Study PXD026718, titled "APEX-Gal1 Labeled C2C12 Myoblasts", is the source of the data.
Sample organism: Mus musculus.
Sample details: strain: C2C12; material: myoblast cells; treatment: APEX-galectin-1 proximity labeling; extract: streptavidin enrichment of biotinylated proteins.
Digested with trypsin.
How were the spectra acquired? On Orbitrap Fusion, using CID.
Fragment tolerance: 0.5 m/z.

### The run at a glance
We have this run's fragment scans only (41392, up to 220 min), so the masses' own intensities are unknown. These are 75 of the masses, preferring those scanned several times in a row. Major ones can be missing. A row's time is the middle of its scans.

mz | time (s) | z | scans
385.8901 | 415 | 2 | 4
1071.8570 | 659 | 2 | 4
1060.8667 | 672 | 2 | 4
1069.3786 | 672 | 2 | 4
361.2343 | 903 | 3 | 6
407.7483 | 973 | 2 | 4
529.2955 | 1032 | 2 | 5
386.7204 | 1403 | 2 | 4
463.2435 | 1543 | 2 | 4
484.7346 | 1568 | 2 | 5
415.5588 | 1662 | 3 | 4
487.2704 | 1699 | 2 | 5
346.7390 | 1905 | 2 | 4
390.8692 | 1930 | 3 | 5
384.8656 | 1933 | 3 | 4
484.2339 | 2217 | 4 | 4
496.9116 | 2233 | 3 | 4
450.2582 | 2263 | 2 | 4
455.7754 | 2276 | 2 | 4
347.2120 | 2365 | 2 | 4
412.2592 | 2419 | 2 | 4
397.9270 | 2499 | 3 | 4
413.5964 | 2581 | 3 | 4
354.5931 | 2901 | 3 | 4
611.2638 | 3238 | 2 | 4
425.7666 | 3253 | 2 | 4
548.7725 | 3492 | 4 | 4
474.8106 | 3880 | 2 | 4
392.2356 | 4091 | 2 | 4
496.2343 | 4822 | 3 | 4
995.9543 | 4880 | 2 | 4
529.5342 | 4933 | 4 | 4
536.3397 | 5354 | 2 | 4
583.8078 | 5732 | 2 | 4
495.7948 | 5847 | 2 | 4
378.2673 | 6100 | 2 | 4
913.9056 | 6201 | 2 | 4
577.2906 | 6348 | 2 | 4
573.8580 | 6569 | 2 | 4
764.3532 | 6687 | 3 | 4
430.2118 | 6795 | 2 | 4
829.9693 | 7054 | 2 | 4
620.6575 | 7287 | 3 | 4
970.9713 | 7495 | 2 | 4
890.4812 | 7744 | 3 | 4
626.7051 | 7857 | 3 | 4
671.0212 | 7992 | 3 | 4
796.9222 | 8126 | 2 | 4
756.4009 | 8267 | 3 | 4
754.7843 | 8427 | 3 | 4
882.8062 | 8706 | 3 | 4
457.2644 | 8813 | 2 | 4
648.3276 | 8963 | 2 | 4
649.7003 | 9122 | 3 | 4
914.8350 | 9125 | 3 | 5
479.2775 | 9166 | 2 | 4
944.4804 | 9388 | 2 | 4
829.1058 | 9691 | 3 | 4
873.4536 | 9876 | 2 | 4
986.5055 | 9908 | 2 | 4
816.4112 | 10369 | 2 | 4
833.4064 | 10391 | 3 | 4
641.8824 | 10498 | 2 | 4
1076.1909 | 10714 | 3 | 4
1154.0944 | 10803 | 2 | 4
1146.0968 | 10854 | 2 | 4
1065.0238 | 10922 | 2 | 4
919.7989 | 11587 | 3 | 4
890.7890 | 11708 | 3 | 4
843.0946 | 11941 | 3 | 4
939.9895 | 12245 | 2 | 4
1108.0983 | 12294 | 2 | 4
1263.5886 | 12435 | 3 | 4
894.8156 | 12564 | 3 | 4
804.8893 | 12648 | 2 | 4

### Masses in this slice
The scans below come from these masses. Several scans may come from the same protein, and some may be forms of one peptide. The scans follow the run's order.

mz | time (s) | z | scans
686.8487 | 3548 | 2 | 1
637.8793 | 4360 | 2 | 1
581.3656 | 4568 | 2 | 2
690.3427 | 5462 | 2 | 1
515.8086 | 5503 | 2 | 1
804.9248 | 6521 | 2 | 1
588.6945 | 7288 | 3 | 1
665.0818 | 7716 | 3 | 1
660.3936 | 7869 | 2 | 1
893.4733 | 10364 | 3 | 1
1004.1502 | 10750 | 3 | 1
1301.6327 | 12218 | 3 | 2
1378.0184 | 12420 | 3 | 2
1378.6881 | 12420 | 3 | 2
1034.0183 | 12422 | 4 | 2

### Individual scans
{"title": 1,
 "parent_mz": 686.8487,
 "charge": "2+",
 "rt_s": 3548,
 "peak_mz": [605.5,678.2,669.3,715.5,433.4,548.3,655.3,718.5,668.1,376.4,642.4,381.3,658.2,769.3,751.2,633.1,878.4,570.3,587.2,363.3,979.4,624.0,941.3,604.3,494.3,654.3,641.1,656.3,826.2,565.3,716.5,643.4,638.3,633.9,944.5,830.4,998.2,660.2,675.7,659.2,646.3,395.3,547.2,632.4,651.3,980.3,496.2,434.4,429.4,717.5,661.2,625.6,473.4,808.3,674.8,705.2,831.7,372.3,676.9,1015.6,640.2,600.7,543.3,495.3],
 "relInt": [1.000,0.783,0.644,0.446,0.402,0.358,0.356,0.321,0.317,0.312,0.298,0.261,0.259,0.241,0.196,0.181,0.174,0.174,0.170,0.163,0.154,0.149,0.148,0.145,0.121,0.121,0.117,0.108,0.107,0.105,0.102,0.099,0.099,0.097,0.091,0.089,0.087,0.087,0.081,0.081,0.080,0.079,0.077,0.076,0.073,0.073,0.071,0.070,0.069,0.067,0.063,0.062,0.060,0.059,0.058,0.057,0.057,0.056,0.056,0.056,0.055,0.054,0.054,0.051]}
Matches:
* NENANDPELK(+229.16): 99%
Interpreted peaks:
376.4 → y1
429.4 → b4
543.3 → b5
565.3 → y8(2+)
640.2 → b6-H2O
641.1 → b6-NH3
658.2 → b6
659.2 → b6 iso1
678.2 → prec-H2O(2+)
715.5 → y4
716.5 → y4 iso1
830.4 → y5
944.5 → y6
979.4 → b9-H2O
1015.6 → y7

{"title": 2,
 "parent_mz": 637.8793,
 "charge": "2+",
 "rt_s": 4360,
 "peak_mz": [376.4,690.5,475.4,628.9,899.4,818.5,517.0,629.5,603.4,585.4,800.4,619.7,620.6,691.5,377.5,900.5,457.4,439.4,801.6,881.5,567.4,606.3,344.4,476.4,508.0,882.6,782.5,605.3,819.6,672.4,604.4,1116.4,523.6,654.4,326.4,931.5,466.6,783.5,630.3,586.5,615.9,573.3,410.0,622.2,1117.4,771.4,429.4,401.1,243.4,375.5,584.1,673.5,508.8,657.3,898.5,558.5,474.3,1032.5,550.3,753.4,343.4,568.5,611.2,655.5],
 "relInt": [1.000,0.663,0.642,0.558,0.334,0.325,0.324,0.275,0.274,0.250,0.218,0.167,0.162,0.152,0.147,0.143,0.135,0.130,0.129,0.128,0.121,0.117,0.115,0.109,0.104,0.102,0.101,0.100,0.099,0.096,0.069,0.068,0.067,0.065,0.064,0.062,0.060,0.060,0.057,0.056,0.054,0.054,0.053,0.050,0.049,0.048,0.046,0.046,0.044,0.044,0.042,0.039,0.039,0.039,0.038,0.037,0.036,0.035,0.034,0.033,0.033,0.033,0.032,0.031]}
Matches:
* LETLQSQVK(+229.16): 99%
Interpreted peaks:
243.4 → b2
326.4 → b3-H2O
344.4 → b3
376.4 → y1
377.5 → y1 iso1
410.0 → y5(2+)
439.4 → b4-H2O
457.4 → b4 or y2-H2O
466.6 → y6(2+)
475.4 → y2
476.4 → y2 iso1
508.0 → y7-H2O(2+)
517.0 → y7(2+)
567.4 → b5-H2O
585.4 → b5 or y3-H2O
603.4 → y3
604.4 → y3 iso1
628.9 → prec-H2O(2+)
654.4 → b6-H2O
672.4 → b6
690.5 → y4
691.5 → y4 iso1
782.5 → b7-H2O
800.4 → b7
818.5 → y5
819.6 → y5 iso1
881.5 → b8-H2O
899.4 → b8
900.5 → b8 iso1
931.5 → y6

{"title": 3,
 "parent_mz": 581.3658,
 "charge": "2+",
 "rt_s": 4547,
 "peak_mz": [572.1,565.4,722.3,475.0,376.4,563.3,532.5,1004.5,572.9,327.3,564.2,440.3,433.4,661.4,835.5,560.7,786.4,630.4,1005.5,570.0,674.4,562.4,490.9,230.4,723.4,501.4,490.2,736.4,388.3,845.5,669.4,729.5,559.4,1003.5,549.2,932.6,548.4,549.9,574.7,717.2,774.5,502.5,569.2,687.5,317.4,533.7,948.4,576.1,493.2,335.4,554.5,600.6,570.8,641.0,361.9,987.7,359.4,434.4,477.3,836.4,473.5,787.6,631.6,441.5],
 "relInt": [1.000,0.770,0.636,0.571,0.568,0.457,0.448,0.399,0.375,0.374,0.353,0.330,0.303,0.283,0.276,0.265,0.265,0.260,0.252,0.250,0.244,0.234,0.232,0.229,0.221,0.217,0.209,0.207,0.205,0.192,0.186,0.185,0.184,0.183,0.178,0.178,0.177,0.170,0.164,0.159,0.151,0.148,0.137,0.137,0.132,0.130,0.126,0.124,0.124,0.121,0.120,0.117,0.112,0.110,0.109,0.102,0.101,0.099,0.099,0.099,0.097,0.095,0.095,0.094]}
Matches:
* (+229.16)-SAIEGVK(+229.16): 99%
Interpreted peaks:
317.4 → b1
376.4 → y1
388.3 → b2
473.5 → a3
501.4 → b3
532.5 → y3
572.1 → prec-H2O(2+)
630.4 → b4
631.6 → b4 iso1
661.4 → y4
669.4 → b5-H2O
687.5 → b5
774.5 → y5
786.4 → b6
845.5 → y6

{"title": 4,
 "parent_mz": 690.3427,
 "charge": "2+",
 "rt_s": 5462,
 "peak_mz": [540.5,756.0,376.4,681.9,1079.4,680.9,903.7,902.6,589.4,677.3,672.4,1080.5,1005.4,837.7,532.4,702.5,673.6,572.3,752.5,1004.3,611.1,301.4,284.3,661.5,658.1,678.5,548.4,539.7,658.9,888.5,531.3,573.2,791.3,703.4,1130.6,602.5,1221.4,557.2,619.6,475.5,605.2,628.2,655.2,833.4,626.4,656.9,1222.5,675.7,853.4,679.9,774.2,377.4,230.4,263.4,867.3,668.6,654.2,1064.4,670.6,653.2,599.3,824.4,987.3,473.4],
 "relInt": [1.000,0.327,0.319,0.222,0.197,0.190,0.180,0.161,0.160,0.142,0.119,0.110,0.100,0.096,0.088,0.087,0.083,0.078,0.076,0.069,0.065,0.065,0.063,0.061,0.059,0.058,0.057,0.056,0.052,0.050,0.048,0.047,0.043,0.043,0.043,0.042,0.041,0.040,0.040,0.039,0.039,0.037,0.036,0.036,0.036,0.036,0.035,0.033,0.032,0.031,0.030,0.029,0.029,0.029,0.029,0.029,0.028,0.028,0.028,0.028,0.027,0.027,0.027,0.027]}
Matches:
* WNPDDYGGVK(+229.16): 99%
Interpreted peaks:
284.3 → b2-NH3
301.4 → b2
376.4 → y1
377.4 → y1 iso1
475.5 → y2
532.4 → y3
540.5 → y8(2+)
589.4 → y4
628.2 → b5
752.5 → y5
791.3 → b6
888.5 → b8-NH3
1004.3 → b9
1079.4 → y8
1080.5 → y8 iso1

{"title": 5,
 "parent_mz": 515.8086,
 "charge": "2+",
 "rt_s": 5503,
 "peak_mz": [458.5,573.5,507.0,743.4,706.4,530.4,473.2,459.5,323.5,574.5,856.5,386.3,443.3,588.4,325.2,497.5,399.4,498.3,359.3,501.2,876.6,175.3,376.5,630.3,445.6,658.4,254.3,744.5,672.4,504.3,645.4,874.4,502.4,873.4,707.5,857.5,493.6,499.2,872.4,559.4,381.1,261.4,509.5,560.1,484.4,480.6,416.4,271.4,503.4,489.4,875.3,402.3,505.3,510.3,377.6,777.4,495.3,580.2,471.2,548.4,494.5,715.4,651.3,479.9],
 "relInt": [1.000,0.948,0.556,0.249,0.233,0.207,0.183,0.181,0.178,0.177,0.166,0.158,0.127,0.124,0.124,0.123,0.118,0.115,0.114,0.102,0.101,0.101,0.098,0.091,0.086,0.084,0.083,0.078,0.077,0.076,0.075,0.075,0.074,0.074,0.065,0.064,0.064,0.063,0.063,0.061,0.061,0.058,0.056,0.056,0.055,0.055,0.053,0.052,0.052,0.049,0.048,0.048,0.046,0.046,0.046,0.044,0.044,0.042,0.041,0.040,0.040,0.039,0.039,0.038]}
Matches:
* (+229.16)-EVDGLLR: 55%
* something else: 45%
Interpreted peaks:
175.3 → y1
271.4 → y2-NH3
359.3 → b1
458.5 → y4 or b2
507.0 → prec-H2O(2+)
573.5 → y5 or b3
630.3 → b4
672.4 → y6
743.4 → b5
744.5 → b5 iso1
856.5 → b6
857.5 → b6 iso1

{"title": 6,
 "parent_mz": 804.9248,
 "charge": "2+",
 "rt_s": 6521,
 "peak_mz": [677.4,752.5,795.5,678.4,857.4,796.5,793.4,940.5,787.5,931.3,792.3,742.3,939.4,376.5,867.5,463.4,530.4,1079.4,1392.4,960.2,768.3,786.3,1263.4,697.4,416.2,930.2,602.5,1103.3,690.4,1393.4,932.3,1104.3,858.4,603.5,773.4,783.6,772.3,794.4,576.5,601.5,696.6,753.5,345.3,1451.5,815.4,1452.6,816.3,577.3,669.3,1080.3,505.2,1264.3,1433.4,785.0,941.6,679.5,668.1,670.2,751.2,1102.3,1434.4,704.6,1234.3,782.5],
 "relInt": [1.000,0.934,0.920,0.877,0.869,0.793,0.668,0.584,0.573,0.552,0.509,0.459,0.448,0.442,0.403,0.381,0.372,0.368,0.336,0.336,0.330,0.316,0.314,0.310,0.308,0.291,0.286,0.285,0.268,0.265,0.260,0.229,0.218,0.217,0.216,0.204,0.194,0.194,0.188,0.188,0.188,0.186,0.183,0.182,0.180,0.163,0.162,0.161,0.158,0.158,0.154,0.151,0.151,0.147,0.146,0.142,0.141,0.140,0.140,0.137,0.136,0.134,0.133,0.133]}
Compared with scan 4, the neutral mass is about 229.16 Da heavier. Shared peaks include that scan's y5 and y8. Moved by the same mass: that scan's b2 to 530.4, b5 to 857.4.
Matches:
* (+229.16)-WNPDDYGGVK(+229.16): 95%
Interpreted peaks:
416.2 → b1
530.4 → b2
742.3 → b4
752.5 → y5
753.5 → y5 iso1
857.4 → b5
858.4 → b5 iso1
867.5 → y6
1079.4 → y8
1080.3 → y8 iso1

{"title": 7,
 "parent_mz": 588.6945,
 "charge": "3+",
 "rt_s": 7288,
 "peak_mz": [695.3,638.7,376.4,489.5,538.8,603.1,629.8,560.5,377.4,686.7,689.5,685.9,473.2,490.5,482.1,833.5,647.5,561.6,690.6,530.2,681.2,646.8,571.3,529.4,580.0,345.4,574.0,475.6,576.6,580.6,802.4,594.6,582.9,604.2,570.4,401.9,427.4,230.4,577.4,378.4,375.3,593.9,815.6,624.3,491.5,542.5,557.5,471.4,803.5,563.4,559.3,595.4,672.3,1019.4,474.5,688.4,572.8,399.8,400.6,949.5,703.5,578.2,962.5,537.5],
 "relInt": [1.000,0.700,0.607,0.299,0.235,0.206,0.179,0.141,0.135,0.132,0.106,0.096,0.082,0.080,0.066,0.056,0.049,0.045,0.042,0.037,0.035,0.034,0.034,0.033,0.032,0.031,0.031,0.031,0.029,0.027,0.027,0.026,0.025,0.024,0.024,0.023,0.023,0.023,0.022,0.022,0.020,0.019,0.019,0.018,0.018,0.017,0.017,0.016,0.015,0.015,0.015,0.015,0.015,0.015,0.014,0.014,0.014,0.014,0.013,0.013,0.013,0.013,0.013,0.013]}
Matches:
* SK(+229.16)EQLFLEALK(+229.16): 99%
Interpreted peaks:
345.4 → y4(2+)
376.4 → y1
377.4 → y1 iso1
401.9 → y5(2+)
427.4 → b2-H2O
475.6 → y6(2+)
482.1 → b6(2+)
489.5 → y2
490.5 → y2 iso1
529.4 → b7-H2O(2+)
538.8 → b7(2+)
560.5 → y3
561.6 → y3 iso1
582.9 → prec-H2O(3+)
603.1 → b8(2+)
629.8 → b9-H2O(2+) or b9-NH3(2+)
638.7 → b9(2+)
685.9 → b10-H2O(2+)
689.5 → y4
690.6 → y4 iso1
695.3 → b10(2+)

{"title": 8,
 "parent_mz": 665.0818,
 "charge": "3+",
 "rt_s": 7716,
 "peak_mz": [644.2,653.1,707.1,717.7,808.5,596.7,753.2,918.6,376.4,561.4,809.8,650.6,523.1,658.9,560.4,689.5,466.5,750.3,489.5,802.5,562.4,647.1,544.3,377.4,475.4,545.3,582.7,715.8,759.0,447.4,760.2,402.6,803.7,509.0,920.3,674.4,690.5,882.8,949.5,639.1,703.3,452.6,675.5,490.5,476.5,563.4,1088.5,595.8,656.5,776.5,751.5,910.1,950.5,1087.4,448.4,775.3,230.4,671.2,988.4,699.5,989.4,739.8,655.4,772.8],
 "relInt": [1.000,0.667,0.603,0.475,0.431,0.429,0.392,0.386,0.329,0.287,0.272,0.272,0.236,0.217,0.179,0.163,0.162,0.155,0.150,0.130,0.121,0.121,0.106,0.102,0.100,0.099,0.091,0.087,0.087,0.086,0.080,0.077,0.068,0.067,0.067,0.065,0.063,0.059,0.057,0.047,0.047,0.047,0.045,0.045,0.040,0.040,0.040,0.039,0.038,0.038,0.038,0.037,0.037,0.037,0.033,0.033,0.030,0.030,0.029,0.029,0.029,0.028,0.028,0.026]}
Compared with scan 7, the neutral mass is about 229.16 Da heavier. The peaks in common include scan 7's y1, y2, y3, y4 and y6(2+). Moved by the same mass, divided by the ion's charge: that scan's b6(2+) to 596.7, b7(2+) to 653.1, b8(2+) to 717.7, b9(2+) to 753.2, b10(2+) to 809.8.
Matches:
* (+229.16)-SK(+229.16)EQLFLEALK(+229.16): 99%
Interpreted peaks:
376.4 → y1
377.4 → y1 iso1
466.5 → b4(2+) or y6-H2O(2+)
475.4 → y6(2+)
489.5 → y2
490.5 → y2 iso1
523.1 → b5(2+) or y7-H2O(2+)
560.4 → y3
595.8 → y8(2+)
596.7 → b6(2+)
653.1 → b7(2+)
656.5 → b2-H2O
674.4 → b2
689.5 → y4
690.5 → y4 iso1
717.7 → b8(2+)
753.2 → b9(2+)
802.5 → y5
809.8 → b10(2+)
949.5 → y6
950.5 → y6 iso1

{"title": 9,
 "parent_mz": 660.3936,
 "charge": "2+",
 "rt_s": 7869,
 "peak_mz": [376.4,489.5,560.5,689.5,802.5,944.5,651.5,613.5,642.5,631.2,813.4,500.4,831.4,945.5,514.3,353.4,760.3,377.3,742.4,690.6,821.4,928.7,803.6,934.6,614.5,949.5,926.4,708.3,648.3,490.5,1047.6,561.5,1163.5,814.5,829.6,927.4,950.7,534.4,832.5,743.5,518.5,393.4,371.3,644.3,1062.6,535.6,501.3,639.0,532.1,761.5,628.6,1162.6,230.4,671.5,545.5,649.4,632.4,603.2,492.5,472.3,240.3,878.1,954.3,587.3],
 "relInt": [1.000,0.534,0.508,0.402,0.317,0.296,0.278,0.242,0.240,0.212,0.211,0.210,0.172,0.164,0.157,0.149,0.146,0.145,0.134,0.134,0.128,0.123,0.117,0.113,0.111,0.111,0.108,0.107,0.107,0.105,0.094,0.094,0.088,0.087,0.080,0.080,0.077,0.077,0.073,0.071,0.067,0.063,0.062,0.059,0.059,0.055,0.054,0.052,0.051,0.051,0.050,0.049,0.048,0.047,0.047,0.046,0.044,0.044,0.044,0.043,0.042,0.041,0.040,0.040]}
Relative to scan 7, the neutral mass is about 444.29 Da lighter. Recurring here: scan 7's y1, y2, y3 and y4.
Matches:
* EQLFLEALK(+229.16): 99%
Interpreted peaks:
353.4 → b3-H2O
371.3 → b3
376.4 → y1
377.3 → y1 iso1
472.3 → y2-NH3
489.5 → y2
490.5 → y2 iso1
500.4 → b4-H2O
518.5 → b4
532.1 → y7(2+)
560.5 → y3
561.5 → y3 iso1
613.5 → b5-H2O
614.5 → b5-H2O iso1
631.2 → b5
651.5 → prec-H2O(2+)
671.5 → y4-H2O
689.5 → y4
690.6 → y4 iso1
742.4 → b6-H2O
760.3 → b6
761.5 → b6 iso1
802.5 → y5
803.6 → y5 iso1
813.4 → b7-H2O
831.4 → b7
832.5 → b7 iso1
926.4 → b8-H2O
944.5 → b8
945.5 → b8 iso1
949.5 → y6
950.7 → y6 iso1
1062.6 → y7

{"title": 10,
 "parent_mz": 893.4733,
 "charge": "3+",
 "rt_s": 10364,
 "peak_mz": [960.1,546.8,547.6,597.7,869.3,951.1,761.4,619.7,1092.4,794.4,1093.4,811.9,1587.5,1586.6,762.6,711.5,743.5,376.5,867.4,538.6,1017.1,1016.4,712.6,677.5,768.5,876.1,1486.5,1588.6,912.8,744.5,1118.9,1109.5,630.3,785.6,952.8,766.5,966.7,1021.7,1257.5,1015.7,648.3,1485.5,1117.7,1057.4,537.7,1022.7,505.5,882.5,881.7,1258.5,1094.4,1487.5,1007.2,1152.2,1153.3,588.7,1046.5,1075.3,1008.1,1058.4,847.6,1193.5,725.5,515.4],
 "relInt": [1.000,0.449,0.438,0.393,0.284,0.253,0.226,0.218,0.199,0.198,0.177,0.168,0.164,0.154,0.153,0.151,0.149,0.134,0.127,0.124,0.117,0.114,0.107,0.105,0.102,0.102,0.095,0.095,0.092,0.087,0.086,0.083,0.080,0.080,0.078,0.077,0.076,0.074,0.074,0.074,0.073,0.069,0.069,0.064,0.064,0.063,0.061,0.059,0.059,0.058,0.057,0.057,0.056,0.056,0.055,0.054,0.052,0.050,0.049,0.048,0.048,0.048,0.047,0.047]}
Matches:
* SWGLGFLPQASIDLTPQTFNEK(+229.16): 99%
Interpreted peaks:
546.8 → y7(2+)
597.7 → y8(2+)
630.3 → b6-H2O
648.3 → b6
711.5 → y10(2+)
743.5 → b14(2+) or b7-H2O
761.4 → b7
766.5 → y4
794.4 → b15(2+)
811.9 → y12(2+)
867.4 → y5
1016.4 → y16(2+)
1021.7 → b19-H2O(2+)
1057.4 → b10
1058.4 → b10 iso1
1092.4 → y7
1109.5 → y18-NH3(2+) or y18-H2O(2+)
1152.2 → b21(2+)
1193.5 → y8
1257.5 → b12
1258.5 → b12 iso1
1586.6 → b15
1587.5 → b15 iso1

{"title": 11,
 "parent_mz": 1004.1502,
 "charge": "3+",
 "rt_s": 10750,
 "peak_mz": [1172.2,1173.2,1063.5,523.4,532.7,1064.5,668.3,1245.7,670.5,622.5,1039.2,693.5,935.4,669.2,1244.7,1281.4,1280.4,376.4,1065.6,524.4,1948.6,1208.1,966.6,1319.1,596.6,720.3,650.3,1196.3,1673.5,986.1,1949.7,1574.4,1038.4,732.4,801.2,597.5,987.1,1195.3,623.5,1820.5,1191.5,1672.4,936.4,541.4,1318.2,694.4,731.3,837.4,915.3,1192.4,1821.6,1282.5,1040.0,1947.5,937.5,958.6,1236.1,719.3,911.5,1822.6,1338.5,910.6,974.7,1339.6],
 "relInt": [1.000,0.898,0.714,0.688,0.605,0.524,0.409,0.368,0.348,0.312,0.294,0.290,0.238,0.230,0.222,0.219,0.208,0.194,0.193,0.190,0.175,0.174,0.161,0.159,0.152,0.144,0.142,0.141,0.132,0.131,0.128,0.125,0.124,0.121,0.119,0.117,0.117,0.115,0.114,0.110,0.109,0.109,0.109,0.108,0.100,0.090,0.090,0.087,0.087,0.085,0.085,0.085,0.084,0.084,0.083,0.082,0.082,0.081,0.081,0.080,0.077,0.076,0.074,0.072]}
Matches:
* FDC(+57.02)SSAPGIC(+57.02)SDLYVFQPC(+57.02)LAVFK(+229.16): 99%
Interpreted peaks:
376.4 → y1
523.4 → y2
524.4 → y2 iso1
532.7 → y7(2+)
596.6 → y8(2+)
622.5 → y3
623.5 → y3 iso1
650.3 → b6-H2O
668.3 → b6
669.2 → b6 iso1
693.5 → y4
694.4 → y4 iso1
801.2 → y11(2+)
910.6 → b16(2+)
915.3 → y13(2+)
935.4 → b9
936.4 → b9 iso1
958.6 → y14(2+)
966.6 → y6
974.7 → b17(2+)
1063.5 → y7
1064.5 → y7 iso1
1172.2 → y18(2+)
1195.3 → b21(2+)
1208.1 → y19(2+)
1244.7 → b22(2+)
1318.2 → b23(2+)

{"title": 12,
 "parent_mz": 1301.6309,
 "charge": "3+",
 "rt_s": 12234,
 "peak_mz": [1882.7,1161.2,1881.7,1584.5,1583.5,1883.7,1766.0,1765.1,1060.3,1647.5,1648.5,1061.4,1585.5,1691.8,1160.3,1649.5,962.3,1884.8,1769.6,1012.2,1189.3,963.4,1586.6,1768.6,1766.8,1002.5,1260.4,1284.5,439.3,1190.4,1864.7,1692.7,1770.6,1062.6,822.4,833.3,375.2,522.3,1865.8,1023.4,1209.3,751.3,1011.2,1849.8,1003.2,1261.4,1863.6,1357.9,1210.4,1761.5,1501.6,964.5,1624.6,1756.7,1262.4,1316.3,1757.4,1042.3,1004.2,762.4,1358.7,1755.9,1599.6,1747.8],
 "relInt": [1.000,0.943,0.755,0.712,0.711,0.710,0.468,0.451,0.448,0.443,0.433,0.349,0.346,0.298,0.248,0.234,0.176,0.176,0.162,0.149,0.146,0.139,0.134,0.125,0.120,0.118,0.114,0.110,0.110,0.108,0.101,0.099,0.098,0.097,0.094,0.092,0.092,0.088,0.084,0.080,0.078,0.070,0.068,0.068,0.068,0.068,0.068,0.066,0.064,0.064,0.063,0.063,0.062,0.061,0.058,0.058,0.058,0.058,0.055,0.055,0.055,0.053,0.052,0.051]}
Matches:
* SGLPAPWLSLSGDDSGDLLPGGNLPPEAEPQGANAFPATS: 90%
Interpreted peaks:
375.2 → y4
522.3 → y5
822.4 → b8
1042.3 → y11-H2O
1060.3 → y11
1061.4 → y11 iso1
1160.3 → b24(2+)
1189.3 → y12
1190.4 → y12 iso1
1260.4 → y13
1261.4 → y13 iso1
1583.5 → y16
1584.5 → y16 iso1
1691.8 → b35(2+)
1755.9 → b36-H2O(2+)
1765.1 → b36(2+)
1768.6 → b18
1769.6 → b18 iso1
1849.8 → y19-H2O
1863.6 → b19-H2O
1881.7 → b19
1882.7 → b19 iso1

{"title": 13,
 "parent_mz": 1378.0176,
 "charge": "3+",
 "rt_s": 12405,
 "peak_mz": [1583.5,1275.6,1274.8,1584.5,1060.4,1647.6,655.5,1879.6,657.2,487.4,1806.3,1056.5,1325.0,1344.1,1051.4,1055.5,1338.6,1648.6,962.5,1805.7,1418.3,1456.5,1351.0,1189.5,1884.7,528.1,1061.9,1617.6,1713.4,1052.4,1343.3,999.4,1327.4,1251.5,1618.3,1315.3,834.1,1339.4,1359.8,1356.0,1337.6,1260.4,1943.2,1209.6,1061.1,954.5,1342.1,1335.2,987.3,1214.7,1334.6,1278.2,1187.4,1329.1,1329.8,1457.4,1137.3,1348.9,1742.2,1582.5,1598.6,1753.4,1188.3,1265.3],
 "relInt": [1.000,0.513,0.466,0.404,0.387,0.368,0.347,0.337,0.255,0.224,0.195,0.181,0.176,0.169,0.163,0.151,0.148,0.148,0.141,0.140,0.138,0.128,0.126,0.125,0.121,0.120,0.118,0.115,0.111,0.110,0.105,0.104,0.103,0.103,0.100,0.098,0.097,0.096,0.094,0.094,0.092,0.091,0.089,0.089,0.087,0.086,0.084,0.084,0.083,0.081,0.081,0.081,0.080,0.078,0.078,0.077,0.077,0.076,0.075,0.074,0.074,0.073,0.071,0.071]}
Against scan 12, this peptide measures about 229.16 Da heavier. The peaks in common include scan 12's y11, y12, y13 and y16. Moved by the same mass, divided by the ion's charge: scan 12's b8 to 1051.4, b35(2+) to 1806.3, b36(2+) to 1879.6.
Matches:
* (+229.16)-SGLPAPWLSLSGDDSGDLLPGGNLPPEAEPQGANAFPATS: 90%
Interpreted peaks:
487.4 → b3
655.5 → b5
1051.4 → b8
1052.4 → b8 iso1
1060.4 → y11
1189.5 → y12
1209.6 → b23-H2O(2+)
1251.5 → b10
1260.4 → y13
1275.6 → b24(2+)
1338.6 → b11
1339.4 → b11 iso1
1583.5 → y16
1584.5 → y16 iso1
1713.4 → b33(2+)
1806.3 → b35(2+)
1879.6 → b36(2+)
1884.7 → b17

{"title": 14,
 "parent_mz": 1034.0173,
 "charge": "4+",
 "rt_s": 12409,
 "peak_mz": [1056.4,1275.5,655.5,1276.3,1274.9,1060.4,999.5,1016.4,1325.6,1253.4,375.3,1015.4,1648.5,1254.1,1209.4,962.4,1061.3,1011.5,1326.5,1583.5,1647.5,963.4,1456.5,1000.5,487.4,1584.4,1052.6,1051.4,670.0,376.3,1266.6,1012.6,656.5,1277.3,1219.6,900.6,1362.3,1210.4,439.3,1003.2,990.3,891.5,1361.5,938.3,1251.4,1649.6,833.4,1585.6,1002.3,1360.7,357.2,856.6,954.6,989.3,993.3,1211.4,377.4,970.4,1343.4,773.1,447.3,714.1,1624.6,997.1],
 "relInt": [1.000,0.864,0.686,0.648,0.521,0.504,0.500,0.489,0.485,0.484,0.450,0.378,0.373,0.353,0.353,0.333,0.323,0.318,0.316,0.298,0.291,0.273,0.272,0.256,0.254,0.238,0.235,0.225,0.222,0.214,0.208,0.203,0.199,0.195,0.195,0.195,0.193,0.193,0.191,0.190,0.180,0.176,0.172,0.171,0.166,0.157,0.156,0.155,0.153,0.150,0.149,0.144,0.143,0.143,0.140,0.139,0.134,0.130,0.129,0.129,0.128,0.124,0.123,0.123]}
Matches:
* (+229.16)-SGLPAPWLSLSGDDSGDLLPGGNLPPEAEPQGANAFPATS with an M+1 precursor: 60%
* something else: 40%
Interpreted peaks:
357.2 → y4-H2O or b2-NH3
375.3 → y4
487.4 → b3
655.5 → b5
656.5 → b5 iso1
670.0 → b11(2+)
1060.4 → y11
1061.3 → y11 iso1
1275.5 → b24(2+)
1583.5 → y16
1584.4 → y16 iso1

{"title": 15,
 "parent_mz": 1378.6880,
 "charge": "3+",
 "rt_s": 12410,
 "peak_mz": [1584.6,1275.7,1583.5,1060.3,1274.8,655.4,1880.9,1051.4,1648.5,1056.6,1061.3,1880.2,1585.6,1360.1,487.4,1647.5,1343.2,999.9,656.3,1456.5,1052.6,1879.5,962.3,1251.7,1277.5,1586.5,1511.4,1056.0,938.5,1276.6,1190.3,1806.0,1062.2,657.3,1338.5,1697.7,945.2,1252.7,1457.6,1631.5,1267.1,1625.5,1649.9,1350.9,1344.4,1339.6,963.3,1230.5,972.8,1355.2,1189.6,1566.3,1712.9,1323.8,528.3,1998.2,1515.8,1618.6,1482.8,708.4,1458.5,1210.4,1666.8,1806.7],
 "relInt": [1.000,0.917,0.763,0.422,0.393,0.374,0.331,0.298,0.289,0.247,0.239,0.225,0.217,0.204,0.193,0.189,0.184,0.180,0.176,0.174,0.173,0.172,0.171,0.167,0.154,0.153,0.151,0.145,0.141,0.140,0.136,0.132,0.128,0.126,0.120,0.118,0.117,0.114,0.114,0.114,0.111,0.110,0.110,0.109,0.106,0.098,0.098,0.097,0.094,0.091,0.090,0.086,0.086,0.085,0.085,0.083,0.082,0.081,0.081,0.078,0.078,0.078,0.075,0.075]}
Matches:
* (+229.16)-SGLPAPWLSLSGDDSGDLLPGGNLPPEAEPQGANAFPATS with an M+2 precursor: 90%
Interpreted peaks:
655.4 → b5
656.3 → b5 iso1
938.5 → b7
1051.4 → b8
1052.6 → b8 iso1
1060.3 → y11
1061.3 → y11 iso1
1189.6 → y12
1251.7 → b10
1252.7 → b10 iso1
1274.8 → b24(2+)
1323.8 → b25(2+)
1338.5 → b11
1339.6 → b11 iso1
1482.8 → a13
1583.5 → y16
1712.9 → b15
1806.0 → b35(2+)
1879.5 → b36(2+)

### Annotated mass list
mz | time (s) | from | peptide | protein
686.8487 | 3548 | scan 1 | NENANDPELK(+229.16) | Dnajc10
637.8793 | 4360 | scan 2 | LETLQSQVK(+229.16) | Dnajc10
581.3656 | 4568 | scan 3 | (+229.16)-SAIEGVK(+229.16) | Chrna1
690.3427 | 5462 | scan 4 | WNPDDYGGVK(+229.16) | Chrna1
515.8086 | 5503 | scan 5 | (+229.16)-EVDGLLR (uncertain) | Dnajc10 (or a close relative), if the peptide is right
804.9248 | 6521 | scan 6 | (+229.16)-WNPDDYGGVK(+229.16) | Chrna1
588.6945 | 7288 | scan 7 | SK(+229.16)EQLFLEALK(+229.16) | Fcgrt
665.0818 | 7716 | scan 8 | (+229.16)-SK(+229.16)EQLFLEALK(+229.16) | Fcgrt
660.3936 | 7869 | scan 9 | EQLFLEALK(+229.16) | Fcgrt
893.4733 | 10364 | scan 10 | SWGLGFLPQASIDLTPQTFNEK(+229.16) | Dnajc10
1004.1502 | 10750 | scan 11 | FDC(+57.02)SSAPGIC(+57.02)SDLYVFQPC(+57.02)LAVFK(+229.16) | Dnajc10
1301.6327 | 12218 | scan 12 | SGLPAPWLSLSGDDSGDLLPGGNLPPEAEPQGANAFPATS | Fcgrt
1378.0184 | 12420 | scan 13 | (+229.16)-SGLPAPWLSLSGDDSGDLLPGGNLPPEAEPQGANAFPATS | Fcgrt
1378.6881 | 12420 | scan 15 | (+229.16)-SGLPAPWLSLSGDDSGDLLPGGNLPPEAEPQGANAFPATS with an M+2 precursor | Fcgrt
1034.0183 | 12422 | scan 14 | (+229.16)-SGLPAPWLSLSGDDSGDLLPGGNLPPEAEPQGANAFPATS with an M+1 precursor (uncertain) | Fcgrt, if the peptide is right

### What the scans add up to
- Scans 1, 2, 10 and 11: 4 peptides of DnaJ homolog subfamily C member 10 (Dnajc10, Q9DC23). These scans cover residues 376-385, 401-424, 662-683 and 779-787 of its 793 residues. Scan 5 may belong here too.
- Scans 3, 4 and 6: 2 peptides of Acetylcholine receptor subunit alpha (Chrna1, P04756). These scans cover residues 87-96 and 394-400 of its 457 residues.
- Scans 7, 8, 9, 12, 13 and 15: 3 peptides of IgG receptor FcRn large subunit p51 (Fcgrt, Q61559). These scans cover residues 91-101 and 326-365 of its 365 residues. Scan 14 may belong here too.